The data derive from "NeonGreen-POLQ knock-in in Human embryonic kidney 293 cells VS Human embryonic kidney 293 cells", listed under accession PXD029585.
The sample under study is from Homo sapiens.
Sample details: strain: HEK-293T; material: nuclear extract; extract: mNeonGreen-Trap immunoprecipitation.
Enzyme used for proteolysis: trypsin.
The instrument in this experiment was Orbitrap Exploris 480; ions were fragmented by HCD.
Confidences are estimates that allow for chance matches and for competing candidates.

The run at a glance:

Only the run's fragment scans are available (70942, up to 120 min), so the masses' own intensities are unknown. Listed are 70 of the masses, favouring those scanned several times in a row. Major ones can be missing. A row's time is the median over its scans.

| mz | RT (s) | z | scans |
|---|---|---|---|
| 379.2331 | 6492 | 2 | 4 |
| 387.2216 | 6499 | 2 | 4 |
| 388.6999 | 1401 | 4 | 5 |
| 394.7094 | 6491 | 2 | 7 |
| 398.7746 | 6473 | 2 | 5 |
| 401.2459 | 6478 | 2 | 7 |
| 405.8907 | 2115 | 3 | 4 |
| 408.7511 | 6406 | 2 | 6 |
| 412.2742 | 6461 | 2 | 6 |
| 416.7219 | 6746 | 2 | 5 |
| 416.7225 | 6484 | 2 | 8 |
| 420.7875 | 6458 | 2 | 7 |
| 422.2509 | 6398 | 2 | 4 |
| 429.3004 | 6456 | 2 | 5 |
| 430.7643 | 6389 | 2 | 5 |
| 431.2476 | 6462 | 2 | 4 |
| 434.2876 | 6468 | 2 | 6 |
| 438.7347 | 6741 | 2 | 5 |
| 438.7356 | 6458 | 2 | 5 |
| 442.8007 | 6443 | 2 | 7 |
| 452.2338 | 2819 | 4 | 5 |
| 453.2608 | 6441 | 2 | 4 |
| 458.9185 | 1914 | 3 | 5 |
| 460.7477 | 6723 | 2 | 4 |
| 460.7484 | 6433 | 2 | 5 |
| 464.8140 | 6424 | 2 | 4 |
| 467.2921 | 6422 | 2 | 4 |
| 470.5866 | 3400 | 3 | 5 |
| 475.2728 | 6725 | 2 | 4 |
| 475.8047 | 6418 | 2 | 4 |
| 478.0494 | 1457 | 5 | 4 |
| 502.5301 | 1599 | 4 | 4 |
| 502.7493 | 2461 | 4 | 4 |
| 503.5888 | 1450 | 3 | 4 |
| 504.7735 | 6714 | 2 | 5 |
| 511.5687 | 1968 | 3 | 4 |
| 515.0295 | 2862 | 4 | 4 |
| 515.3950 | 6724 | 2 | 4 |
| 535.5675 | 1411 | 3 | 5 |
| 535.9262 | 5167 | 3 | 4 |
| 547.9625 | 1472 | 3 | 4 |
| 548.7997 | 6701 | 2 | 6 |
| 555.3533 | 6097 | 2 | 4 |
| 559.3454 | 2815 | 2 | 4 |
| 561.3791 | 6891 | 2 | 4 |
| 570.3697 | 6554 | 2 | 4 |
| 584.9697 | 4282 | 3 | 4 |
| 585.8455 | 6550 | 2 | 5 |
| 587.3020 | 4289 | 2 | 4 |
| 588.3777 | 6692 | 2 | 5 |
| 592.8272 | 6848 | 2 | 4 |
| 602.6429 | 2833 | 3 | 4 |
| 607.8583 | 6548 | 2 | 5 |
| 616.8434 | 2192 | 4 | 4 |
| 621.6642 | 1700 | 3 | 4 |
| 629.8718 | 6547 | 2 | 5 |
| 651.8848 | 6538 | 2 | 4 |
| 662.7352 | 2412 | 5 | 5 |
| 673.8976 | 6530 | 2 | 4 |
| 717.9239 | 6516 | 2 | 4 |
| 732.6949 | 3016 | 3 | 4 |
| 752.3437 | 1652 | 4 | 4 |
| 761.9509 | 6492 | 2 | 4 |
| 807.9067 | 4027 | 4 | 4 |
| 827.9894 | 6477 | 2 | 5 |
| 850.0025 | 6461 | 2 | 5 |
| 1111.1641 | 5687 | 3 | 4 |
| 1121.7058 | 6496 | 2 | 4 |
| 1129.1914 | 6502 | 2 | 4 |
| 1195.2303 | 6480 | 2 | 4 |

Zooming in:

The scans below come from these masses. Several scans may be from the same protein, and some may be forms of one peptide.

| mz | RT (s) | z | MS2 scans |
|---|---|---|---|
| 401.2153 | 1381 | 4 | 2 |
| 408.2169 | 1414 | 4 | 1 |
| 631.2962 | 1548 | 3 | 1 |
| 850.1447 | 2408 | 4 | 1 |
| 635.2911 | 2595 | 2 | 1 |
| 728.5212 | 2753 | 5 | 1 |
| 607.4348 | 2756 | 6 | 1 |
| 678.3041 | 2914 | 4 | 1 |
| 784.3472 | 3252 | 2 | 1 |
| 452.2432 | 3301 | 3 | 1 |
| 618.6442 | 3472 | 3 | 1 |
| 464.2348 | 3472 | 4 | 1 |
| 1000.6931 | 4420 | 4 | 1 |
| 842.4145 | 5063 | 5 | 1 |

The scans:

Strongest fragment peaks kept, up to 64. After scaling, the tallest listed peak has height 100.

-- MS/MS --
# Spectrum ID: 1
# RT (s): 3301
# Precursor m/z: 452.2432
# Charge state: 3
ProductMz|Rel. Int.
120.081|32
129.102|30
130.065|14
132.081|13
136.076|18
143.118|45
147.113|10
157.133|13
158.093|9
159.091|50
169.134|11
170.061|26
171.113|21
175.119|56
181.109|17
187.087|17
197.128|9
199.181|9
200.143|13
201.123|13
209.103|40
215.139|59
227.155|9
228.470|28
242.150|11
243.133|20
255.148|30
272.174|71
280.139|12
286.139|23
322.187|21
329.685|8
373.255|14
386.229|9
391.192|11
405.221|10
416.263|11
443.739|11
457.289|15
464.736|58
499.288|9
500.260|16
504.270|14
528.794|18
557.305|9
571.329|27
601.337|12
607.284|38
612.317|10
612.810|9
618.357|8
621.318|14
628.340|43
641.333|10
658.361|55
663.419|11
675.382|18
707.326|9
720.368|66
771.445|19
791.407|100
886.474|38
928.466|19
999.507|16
Peptide matches:
1. IEIAHALCLSER, 99%
From: Homeobox protein Hox-A5 (HOXA5, P20719) (or a close relative)
Peak assignments: 158.09 = y1-NH3 | 175.12 = y1 | 215.14 = a2 | 243.13 = b2 | 280.14 = AHA internal | 322.19 = IAH internal | 391.19 = y3 | 464.74 = y8^2 | 500.26 = y9^2 | 607.28 = y5 | 612.32 = y11-H2O^2 | 612.81 = y11-NH3^2 | 621.32 = y11^2 | 720.37 = y6 | 791.41 = y7 | 928.47 = y8 | 999.51 = y9
Probable co-eluting peptide: WIGLDLSNGKPR [z=3] - 457.29 = y4 | 571.33 = y5 | 658.36 = y6 | 771.45 = y7 | 886.47 = y8

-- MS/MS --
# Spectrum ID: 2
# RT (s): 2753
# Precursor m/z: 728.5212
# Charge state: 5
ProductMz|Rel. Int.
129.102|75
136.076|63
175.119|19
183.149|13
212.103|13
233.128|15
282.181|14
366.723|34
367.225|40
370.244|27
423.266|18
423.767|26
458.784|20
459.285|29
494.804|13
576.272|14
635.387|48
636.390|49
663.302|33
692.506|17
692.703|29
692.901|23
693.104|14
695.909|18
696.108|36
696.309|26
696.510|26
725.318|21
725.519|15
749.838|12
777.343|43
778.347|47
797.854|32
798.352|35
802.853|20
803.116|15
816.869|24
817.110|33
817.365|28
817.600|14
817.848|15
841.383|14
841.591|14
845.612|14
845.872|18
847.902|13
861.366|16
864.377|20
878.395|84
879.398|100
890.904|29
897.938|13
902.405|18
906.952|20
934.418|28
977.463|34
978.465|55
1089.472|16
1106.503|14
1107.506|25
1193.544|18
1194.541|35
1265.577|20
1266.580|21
Peptide matches:
1. YPNGPDYQLHNYGDHSSVSEQFRDSASMHSGR, 60%
From: Homeobox protein Hox-A5 (HOXA5, P20719), if the peptide is right
Peak assignments: 136.08 = imm(Y) | 175.12 = y1 | 233.13 = a2 | 695.91 = y31^5 | 696.11 = y31^5 iso1 | 696.31 = y31^5 iso2 | 696.51 = y31^5 iso3 | 797.85 = y14^2 | 798.35 = y14^2 iso1 | 817.85 = b14^2 | 864.38 = y23^3 | 890.90 = y16^2 | 934.42 = y17^2
Probable co-eluting peptide: GLKAPPAPLAASEVTNSNSAER [z=3] - 370.24 = b4 | 576.27 = y5 | 635.39 = b7 | 663.30 = y6 | 777.34 = y7 | 878.40 = y8 | 977.46 = y9 | 1106.50 = y10 | 1193.54 = y11

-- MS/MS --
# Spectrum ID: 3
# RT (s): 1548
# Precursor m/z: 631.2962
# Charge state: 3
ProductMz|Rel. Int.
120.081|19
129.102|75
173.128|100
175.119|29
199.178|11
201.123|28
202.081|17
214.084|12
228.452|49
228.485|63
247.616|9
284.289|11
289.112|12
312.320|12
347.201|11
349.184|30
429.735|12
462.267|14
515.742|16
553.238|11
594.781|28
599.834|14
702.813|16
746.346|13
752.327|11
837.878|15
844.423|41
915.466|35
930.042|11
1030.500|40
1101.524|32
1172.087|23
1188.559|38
Peptide matches:
1. SLSNSSGASADAGSTHISSR, 90%
From: Homeobox protein Hox-A5 (HOXA5, P20719)
Peak assignments: 173.13 = a2 | 175.12 = y1 | 201.12 = b2 | 202.08 = SN internal | 289.11 = SNS internal | 349.18 = y3 | 462.27 = y4 | 515.74 = y10^2 | 594.78 = y12^2 | 837.88 = y18-NH3^2 | 844.42 = y8 | 915.47 = y9 | 1030.50 = y10 | 1101.52 = y11 | 1188.56 = y12

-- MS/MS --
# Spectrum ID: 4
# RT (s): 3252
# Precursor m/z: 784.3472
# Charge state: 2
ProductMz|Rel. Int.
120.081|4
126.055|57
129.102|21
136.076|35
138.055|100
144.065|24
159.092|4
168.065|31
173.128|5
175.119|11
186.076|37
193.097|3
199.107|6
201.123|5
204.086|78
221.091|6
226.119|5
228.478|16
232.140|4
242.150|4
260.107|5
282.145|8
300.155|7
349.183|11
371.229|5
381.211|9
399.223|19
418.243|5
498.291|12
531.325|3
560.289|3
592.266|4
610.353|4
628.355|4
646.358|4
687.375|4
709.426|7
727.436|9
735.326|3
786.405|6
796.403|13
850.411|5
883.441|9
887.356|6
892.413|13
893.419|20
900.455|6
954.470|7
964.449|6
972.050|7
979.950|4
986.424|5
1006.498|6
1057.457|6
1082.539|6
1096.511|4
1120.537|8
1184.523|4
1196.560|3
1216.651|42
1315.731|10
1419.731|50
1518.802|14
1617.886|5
Peptide matches:
1. YGYGYNGM(ox)DLSVGR, 90%
From: Homeobox protein Hox-A5 (HOXA5, P20719)
Peak assignments: 136.08 = imm(Y) | 175.12 = y1 | 193.10 = a2 | 221.09 = b2 | 232.14 = y2 | 418.24 = y4 | 531.33 = y5 | 646.36 = y6 | 786.41 = y8-CH4SO | 850.41 = y8 | 900.46 = y9-CH4SO | 964.45 = y9 | 1120.54 = y11-CH4SO | 1184.52 = y11

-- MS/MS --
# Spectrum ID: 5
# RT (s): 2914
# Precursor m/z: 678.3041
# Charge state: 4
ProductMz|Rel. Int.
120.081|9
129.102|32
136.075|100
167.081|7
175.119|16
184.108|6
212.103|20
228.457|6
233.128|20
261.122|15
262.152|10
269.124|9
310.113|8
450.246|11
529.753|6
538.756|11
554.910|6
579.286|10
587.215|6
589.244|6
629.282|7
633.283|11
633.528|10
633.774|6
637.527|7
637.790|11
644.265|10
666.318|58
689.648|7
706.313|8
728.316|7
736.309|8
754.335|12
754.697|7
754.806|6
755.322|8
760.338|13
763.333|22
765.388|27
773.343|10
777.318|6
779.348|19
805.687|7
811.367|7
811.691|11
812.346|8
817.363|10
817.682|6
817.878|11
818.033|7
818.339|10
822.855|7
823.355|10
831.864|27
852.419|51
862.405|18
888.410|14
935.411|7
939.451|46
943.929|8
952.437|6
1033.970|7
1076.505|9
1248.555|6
Peptide matches:
1. YPNGPDYQLHNYGDHSSVSEQFR, 99%
From: Homeobox protein Hox-A5 (HOXA5, P20719)
Peak assignments: 120.08 = imm(F) | 136.08 = imm(Y) | 175.12 = y1 | 184.11 = PN-CO internal | 212.10 = PN internal | 233.13 = a2 | 261.12 = b2 | 269.12 = PNG internal | 310.11 = GDH internal | 450.25 = y3 | 529.75 = y9-H2O^2 | 538.76 = y9^2 | 554.91 = y14^3 | 579.29 = y4 | 644.27 = b6 | 666.32 = y5 | 689.65 = y17^3 | 706.31 = y12^2 | 760.34 = b13^2 | 763.33 = y13^2 | 765.39 = y6 | 779.35 = y20^3 | 817.36 = y21^3 | 822.86 = y14-H2O^2 | 823.36 = y14-NH3^2 | 831.86 = y14^2 | 852.42 = y7 | 888.41 = y15^2 | 939.45 = y8 | 943.93 = y16-NH3^2 | 952.44 = y16^2 | 1033.97 = y17^2 | 1076.51 = y9 | 1248.56 = y11

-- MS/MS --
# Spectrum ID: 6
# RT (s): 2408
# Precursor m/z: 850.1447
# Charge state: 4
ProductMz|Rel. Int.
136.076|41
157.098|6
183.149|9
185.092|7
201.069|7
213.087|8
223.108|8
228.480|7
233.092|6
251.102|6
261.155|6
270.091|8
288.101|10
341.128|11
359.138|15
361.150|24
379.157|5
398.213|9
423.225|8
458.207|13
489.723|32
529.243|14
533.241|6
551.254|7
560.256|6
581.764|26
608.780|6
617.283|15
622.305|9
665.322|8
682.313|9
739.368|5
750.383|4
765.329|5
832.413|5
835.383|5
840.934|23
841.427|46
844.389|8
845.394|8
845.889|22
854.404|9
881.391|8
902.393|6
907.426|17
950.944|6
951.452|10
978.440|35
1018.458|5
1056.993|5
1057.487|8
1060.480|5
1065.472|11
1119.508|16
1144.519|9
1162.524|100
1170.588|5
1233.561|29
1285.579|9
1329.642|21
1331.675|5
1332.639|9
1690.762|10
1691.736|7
Peptide matches:
1. YSQPATSTHSPQPDPLPCSAVAPSPGSDSHHGGK, 90%
From: Homeobox protein Hox-A5 (HOXA5, P20719)
Peak assignments: 136.08 = imm(Y) | 157.10 = SP-CO internal | 185.09 = SP internal | 201.07 = PC internal | 213.09 = PD internal | 223.11 = a2 | 233.09 = b2-H2O | 251.10 = b2 | 261.16 = y3 | 270.09 = PCS-H2O internal | 288.10 = PCS internal | 359.14 = PCSA internal | 361.15 = b3-H2O | 379.16 = b3 | 398.21 = y4 | 423.23 = PDPL internal | 458.21 = b4-H2O | 489.72 = y10^2 | 529.24 = b5-H2O | 533.24 = y11^2 | 581.76 = y12^2 | 617.28 = y13^2 | 622.31 = y6 | 845.39 = b16-H2O^2 | 845.89 = y18^2 | 854.40 = b16^2 | 881.39 = y9 | 950.94 = y20^2 | 951.45 = y20^2 iso1 | 978.44 = y10 | 1056.99 = y22^2 | 1057.49 = y22^2 iso1 | 1060.48 = b10 | 1065.47 = y11 | 1144.52 = y12-H2O | 1162.52 = y12 | 1233.56 = y13 | 1285.58 = b12 | 1332.64 = y14 | 1690.76 = y18

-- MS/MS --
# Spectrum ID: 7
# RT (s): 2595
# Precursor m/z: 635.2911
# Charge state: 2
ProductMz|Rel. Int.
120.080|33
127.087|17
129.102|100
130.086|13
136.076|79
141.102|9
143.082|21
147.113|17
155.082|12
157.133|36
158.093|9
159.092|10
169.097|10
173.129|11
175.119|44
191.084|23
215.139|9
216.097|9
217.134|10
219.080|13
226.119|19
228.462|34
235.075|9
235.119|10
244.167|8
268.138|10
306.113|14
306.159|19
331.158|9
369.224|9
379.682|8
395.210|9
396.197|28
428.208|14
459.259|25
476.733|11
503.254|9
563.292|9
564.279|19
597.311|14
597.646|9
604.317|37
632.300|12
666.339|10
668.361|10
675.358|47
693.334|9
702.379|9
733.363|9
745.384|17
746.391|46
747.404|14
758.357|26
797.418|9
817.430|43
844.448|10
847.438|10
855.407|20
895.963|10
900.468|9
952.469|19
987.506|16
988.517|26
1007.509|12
Peptide matches:
1. SMSM(ox)AAAGGAFRP, 98%
From: Homeobox protein Hox-A5 (HOXA5, P20719)
Peak assignments: 120.08 = imm(F) | 191.08 = a2 | 219.08 = b2 | 306.11 = b3 | 604.32 = y6 | 675.36 = y7 | 746.39 = y8 | 817.43 = y9 | 900.47 = y10-CH4SO | 987.51 = y11-CH4SO

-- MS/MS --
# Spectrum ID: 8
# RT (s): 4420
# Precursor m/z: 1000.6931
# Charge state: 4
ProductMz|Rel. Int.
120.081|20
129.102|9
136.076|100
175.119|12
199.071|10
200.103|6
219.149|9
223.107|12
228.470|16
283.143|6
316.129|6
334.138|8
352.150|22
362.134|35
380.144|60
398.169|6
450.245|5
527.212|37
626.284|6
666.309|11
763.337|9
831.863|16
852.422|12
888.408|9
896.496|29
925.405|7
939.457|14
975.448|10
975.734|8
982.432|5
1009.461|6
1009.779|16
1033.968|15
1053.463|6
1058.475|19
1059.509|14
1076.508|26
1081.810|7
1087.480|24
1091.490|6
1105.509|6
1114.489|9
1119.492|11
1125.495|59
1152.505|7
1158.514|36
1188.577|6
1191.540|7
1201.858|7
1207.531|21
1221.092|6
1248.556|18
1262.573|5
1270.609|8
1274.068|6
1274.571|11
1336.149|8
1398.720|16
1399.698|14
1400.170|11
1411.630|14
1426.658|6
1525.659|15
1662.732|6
Compared with scan 5, this peptide measures about 1289.56 Da heavier. Recurring here: scan 5's y7, y8, y9, y11, y13^2, y14^2, y15^2 and y17^2.
Peptide matches:
1. (ac)-SSYFVNSFCGRYPNGPDYQLHNYGDHSSVSEQFR, 99%
From: Homeobox protein Hox-A5 (HOXA5, P20719)
Peak assignments: 120.08 = imm(F) | 136.08 = imm(Y) | 175.12 = y1 | 199.07 = b2-H2O | 352.15 = a3 | 362.13 = b3-H2O | 380.14 = b3 | 398.17 = SYF internal | 450.25 = y3 | 527.21 = b4 | 626.28 = b5 | 666.31 = y5 | 763.34 = y13^2 | 831.86 = y14^2 | 852.42 = y7 | 888.41 = y15^2 | 939.46 = y8 | 1009.46 = y26^3 | 1033.97 = y17^2 | 1058.48 = y27^3 | 1076.51 = y9 | 1087.48 = y28^3 | 1091.49 = y18^2 | 1125.50 = y29^3 | 1158.51 = y30^3 | 1191.54 = y10 | 1207.53 = y31^3 | 1248.56 = y11 | 1274.07 = y22^2 | 1274.57 = y22^2 iso1 | 1411.63 = y12 | 1525.66 = y13 | 1662.73 = y14

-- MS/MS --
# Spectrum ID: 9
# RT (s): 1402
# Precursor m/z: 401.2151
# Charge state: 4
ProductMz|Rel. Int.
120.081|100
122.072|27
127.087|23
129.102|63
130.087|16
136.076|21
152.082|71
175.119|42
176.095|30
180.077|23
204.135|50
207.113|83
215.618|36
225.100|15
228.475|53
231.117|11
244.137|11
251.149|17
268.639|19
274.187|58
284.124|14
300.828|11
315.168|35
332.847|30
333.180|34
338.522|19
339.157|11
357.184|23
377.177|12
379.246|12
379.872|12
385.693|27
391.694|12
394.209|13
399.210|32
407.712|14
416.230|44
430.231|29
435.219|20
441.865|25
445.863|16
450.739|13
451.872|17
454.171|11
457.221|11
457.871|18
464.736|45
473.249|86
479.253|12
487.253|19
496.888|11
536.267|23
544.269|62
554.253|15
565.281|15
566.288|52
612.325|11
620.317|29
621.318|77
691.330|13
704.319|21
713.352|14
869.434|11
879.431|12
Peptide matches:
1. KLHISHDNIGGPEGK, 99%
From: Homeobox protein Hox-A5 (HOXA5, P20719)
Peak assignments: 127.09 = b3^3 | 129.10 = y1-H2O | 130.09 = y1-NH3 | 204.14 = y2 | 215.62 = y4^2 | 284.12 = GPE internal | 315.17 = y3-H2O | 333.18 = y3 | 379.25 = b3 | 407.71 = b7-NH3^2 | 416.23 = b7^2 | 430.23 = y4 | 454.17 = SHDN internal | 464.74 = b8-NH3^2 | 473.25 = b8^2 | 487.25 = y5 | 544.27 = y6

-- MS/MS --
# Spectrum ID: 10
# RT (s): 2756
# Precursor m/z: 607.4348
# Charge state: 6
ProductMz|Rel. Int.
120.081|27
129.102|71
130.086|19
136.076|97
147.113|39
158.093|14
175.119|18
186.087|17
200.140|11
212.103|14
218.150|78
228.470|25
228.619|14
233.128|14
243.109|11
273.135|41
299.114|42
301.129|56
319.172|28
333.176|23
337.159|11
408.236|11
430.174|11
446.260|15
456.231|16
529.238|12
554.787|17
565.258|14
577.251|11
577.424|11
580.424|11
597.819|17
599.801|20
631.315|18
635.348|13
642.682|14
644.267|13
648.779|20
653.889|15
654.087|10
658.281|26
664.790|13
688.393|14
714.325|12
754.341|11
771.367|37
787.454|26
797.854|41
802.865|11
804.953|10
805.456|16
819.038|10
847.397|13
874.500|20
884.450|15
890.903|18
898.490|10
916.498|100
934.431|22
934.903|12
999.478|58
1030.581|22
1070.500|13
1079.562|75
Peptide matches:
1. YPNGPDYQLHNYGDHSSVSEQFRDSASMHSGR via the M+1 peak, 75%
2. YPNGPDYQLHN(deam)YGDHSSVSEQFRDSASMHSGR, 5%
3. YPN(deam)GPDYQLHNYGDHSSVSEQFRDSASMHSGR, 5%
From: Homeobox protein Hox-A5 (HOXA5, P20719)
Peak assignments, assuming the first: 120.08 = imm(F) | 136.08 = imm(Y) | 158.09 = y1-NH3 | 175.12 = y1 | 228.62 = y4^2 | 233.13 = a2 | 243.11 = b2-H2O | 319.17 = y3 | 456.23 = y4 | 529.24 = b5 | 565.26 = y15^3 | 644.27 = b6 | 754.34 = y13^2 | 797.85 = y14^2 | 847.40 = y15^2 | 890.90 = y16^2 | 934.43 = y17^2

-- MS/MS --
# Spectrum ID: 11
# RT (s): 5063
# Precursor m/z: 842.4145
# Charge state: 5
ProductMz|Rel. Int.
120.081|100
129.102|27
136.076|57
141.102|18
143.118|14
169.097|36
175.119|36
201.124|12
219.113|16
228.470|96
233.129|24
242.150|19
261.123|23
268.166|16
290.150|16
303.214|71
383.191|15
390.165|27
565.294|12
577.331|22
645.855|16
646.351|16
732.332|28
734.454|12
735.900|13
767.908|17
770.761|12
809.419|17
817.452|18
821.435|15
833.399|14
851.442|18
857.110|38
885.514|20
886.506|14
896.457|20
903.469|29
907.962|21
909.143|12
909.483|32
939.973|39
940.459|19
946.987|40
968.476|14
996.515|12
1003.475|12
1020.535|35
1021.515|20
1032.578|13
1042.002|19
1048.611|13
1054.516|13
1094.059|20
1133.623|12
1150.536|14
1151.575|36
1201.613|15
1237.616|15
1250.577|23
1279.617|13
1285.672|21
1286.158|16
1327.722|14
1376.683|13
Peptide matches:
1. LQSGQFGDVGFNPYEPAVDFFSGDVMIHPVTNRPADKR, 90%
From: Ribosome biogenesis protein BOP1 (BOP1, Q14137)
Peak assignments: 120.08 = imm(F) | 136.08 = imm(Y) | 175.12 = y1 | 242.15 = b2 | 268.17 = PAV internal | 303.21 = y2 | 383.19 = PAVD internal | 390.17 = PYE internal | 577.33 = y10^2 | 645.86 = y11^2 | 646.35 = y11^2 iso1 | 767.91 = y13^2 | 817.45 = y14^2 | 857.11 = y23^3 | 903.47 = y16^2 | 946.99 = y17^2 | 1020.54 = y18^2 | 1094.06 = y19^2 | 1151.58 = y20^2 | 1250.58 = b12

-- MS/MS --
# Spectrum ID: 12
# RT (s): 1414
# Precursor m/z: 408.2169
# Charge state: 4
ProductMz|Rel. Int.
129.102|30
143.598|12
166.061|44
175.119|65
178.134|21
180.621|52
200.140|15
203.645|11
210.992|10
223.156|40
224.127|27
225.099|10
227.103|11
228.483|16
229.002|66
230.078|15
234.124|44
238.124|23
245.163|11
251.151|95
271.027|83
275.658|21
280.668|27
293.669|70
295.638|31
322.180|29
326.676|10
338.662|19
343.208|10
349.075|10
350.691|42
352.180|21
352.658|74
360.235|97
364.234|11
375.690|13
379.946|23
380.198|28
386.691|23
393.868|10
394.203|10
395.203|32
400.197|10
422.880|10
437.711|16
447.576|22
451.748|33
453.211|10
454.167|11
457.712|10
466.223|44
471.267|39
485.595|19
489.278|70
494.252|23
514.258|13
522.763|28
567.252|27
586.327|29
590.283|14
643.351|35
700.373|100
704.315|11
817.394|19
Peptide matches:
1. LHISHDNIGGPEGKR, 99%
From: Homeobox protein Hox-A5 (HOXA5, P20719)
Peak assignments: 143.60 = y2-NH3^2 | 175.12 = y1 | 180.62 = y3^2 | 223.16 = a2 | 225.10 = SH internal | 227.10 = PE internal | 230.08 = DN internal | 251.15 = b2 | 293.67 = y5^2 | 322.18 = y6^2 | 343.21 = y3-NH3 | 350.69 = y7^2 | 352.18 = b6^2 | 360.24 = y3 | 364.23 = b3 | 379.95 = y14^4 | 380.20 = y14^4 iso1 | 393.87 = y11^3 | 394.20 = y11^3 iso1 | 400.20 = b7-H2O^2 | 422.88 = y12^3 | 453.21 = ISHD internal | 454.17 = SHDN internal | 471.27 = y4-H2O | 489.28 = y4 | 494.25 = b9^2 | 522.76 = b10^2 | 586.33 = y5 | 643.35 = y6 | 700.37 = y7 | 817.39 = b7

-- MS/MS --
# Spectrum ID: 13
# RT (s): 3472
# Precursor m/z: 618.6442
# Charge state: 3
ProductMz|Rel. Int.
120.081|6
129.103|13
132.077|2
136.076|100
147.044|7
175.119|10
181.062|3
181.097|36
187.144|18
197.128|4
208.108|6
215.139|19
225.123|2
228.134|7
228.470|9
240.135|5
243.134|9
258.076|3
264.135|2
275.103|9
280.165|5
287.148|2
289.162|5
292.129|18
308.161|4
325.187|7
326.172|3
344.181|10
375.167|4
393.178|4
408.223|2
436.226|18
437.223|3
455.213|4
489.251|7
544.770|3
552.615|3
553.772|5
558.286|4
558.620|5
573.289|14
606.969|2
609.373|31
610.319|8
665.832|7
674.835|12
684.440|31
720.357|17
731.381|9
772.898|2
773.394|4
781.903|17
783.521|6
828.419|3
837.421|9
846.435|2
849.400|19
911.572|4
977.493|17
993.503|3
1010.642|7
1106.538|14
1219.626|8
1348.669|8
Peptide matches:
1. YQTLELEKEFHFNR, 99%
From: Homeobox protein Hox-A5 (HOXA5, P20719) (or a close relative)
Peak assignments: 120.08 = imm(F) | 136.08 = imm(Y) | 175.12 = y1 | 187.14 = TL-CO internal | 197.13 = TL-H2O internal | 215.14 = TL internal | 225.12 = LE-H2O internal | 243.13 = LE internal | 264.14 = a2 | 275.10 = b2-NH3 | 287.15 = y4^2 | 289.16 = y2 | 292.13 = b2 | 326.17 = TLE-H2O internal | 344.18 = TLE internal | 375.17 = b3-H2O | 393.18 = b3 | 436.23 = y3 | 489.25 = y7^2 | 544.77 = y8-H2O^2 | 553.77 = y8^2 | 573.29 = y4 | 610.32 = y9^2 | 665.83 = y10-H2O^2 | 674.84 = y10^2 | 720.36 = y5 | 731.38 = y11^2 | 772.90 = y12-H2O^2 | 773.39 = y12-NH3^2 | 781.90 = y12^2 | 837.42 = y13-NH3^2 | 849.40 = y6 | 977.49 = y7 | 1106.54 = y8 | 1219.63 = y9 | 1348.67 = y10

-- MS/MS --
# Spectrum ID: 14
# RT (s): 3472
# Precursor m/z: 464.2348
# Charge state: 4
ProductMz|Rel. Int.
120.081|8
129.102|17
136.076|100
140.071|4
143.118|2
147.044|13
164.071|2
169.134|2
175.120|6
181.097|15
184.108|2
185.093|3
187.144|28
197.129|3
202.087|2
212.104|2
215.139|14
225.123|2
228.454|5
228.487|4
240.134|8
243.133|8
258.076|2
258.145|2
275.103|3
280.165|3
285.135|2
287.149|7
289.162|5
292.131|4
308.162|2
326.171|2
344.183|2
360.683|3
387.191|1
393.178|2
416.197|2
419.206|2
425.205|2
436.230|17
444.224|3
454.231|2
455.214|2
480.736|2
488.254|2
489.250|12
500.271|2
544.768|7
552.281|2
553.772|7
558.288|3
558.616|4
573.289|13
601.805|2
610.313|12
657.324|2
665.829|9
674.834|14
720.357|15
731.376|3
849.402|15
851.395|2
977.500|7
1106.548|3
The same neutral mass as scan 13, in a different charge state and at about the same time. The peaks in common include that scan's y6, y7, y7^2, y8, y8^2, y9^2, y10^2 and y11^2.
Peptide matches:
1. YQTLELEKEFHFNR, 99%
From: Homeobox protein Hox-A5 (HOXA5, P20719) (or a close relative)
Peak assignments: 120.08 = imm(F) | 136.08 = imm(Y) | 175.12 = y1 | 187.14 = TL-CO internal | 197.13 = TL-H2O internal | 215.14 = TL internal | 225.12 = LE-H2O internal | 240.13 = EK-H2O internal | 243.13 = LE internal | 258.15 = EK internal | 275.10 = b2-NH3 | 285.14 = FH internal | 287.15 = y4^2 | 289.16 = y2 | 292.13 = b2 | 326.17 = TLE-H2O internal | 344.18 = TLE internal | 360.68 = y5^2 | 393.18 = b3 | 416.20 = y6-H2O^2 | 419.21 = y3-NH3 | 425.21 = y6^2 | 436.23 = y3 | 480.74 = y7-NH3^2 | 488.25 = b4-H2O | 489.25 = y7^2 | 500.27 = ELEK internal | 544.77 = y8-H2O^2 | 553.77 = y8^2 | 573.29 = y4 | 601.81 = y9-NH3^2 | 610.31 = y9^2 | 665.83 = y10-H2O^2 | 674.83 = y10^2 | 720.36 = y5 | 731.38 = y11^2 | 849.40 = y6 | 977.50 = y7 | 1106.55 = y8

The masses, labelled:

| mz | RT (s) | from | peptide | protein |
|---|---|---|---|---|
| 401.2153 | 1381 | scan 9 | KLHISHDNIGGPEGK | HOXA5 |
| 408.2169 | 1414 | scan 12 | LHISHDNIGGPEGKR | HOXA5 |
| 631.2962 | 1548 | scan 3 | SLSNSSGASADAGSTHISSR | HOXA5 |
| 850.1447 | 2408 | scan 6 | YSQPATSTHSPQPDPLPCSAVAPSPGSDSHHGGK | HOXA5 |
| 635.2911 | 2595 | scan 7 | SMSM(ox)AAAGGAFRP | HOXA5 |
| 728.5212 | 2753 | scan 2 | YPNGPDYQLHNYGDHSSVSEQFRDSASMHSGR (uncertain) | HOXA5, if the peptide is right |
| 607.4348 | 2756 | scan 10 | YPNGPDYQLHNYGDHSSVSEQFRDSASMHSGR via the M+1 peak (uncertain) | HOXA5 |
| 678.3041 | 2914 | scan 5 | YPNGPDYQLHNYGDHSSVSEQFR | HOXA5 |
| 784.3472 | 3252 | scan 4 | YGYGYNGM(ox)DLSVGR | HOXA5 |
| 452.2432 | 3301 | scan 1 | IEIAHALCLSER | HOXA5 (or a close relative) |
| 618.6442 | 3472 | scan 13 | YQTLELEKEFHFNR | HOXA5 (or a close relative) |
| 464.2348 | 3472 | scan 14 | YQTLELEKEFHFNR | HOXA5 (or a close relative) |
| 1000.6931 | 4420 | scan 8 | (ac)-SSYFVNSFCGRYPNGPDYQLHNYGDHSSVSEQFR | HOXA5 |
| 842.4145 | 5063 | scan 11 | LQSGQFGDVGFNPYEPAVDFFSGDVMIHPVTNRPADKR | BOP1 |

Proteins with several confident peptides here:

- Scans 1, 3, 4, 5, 6, 7, 8, 9, 10, 12, 13 and 14: 11 peptides of Homeobox protein Hox-A5 (HOXA5, P20719). These scans cover residues 2-58, 86-119, 121-140, 182-197, 205-218, 226-237 and 258-270 of its 270 residues. 2 of the peptides could also come from a close relative. Scan 2 may belong here too.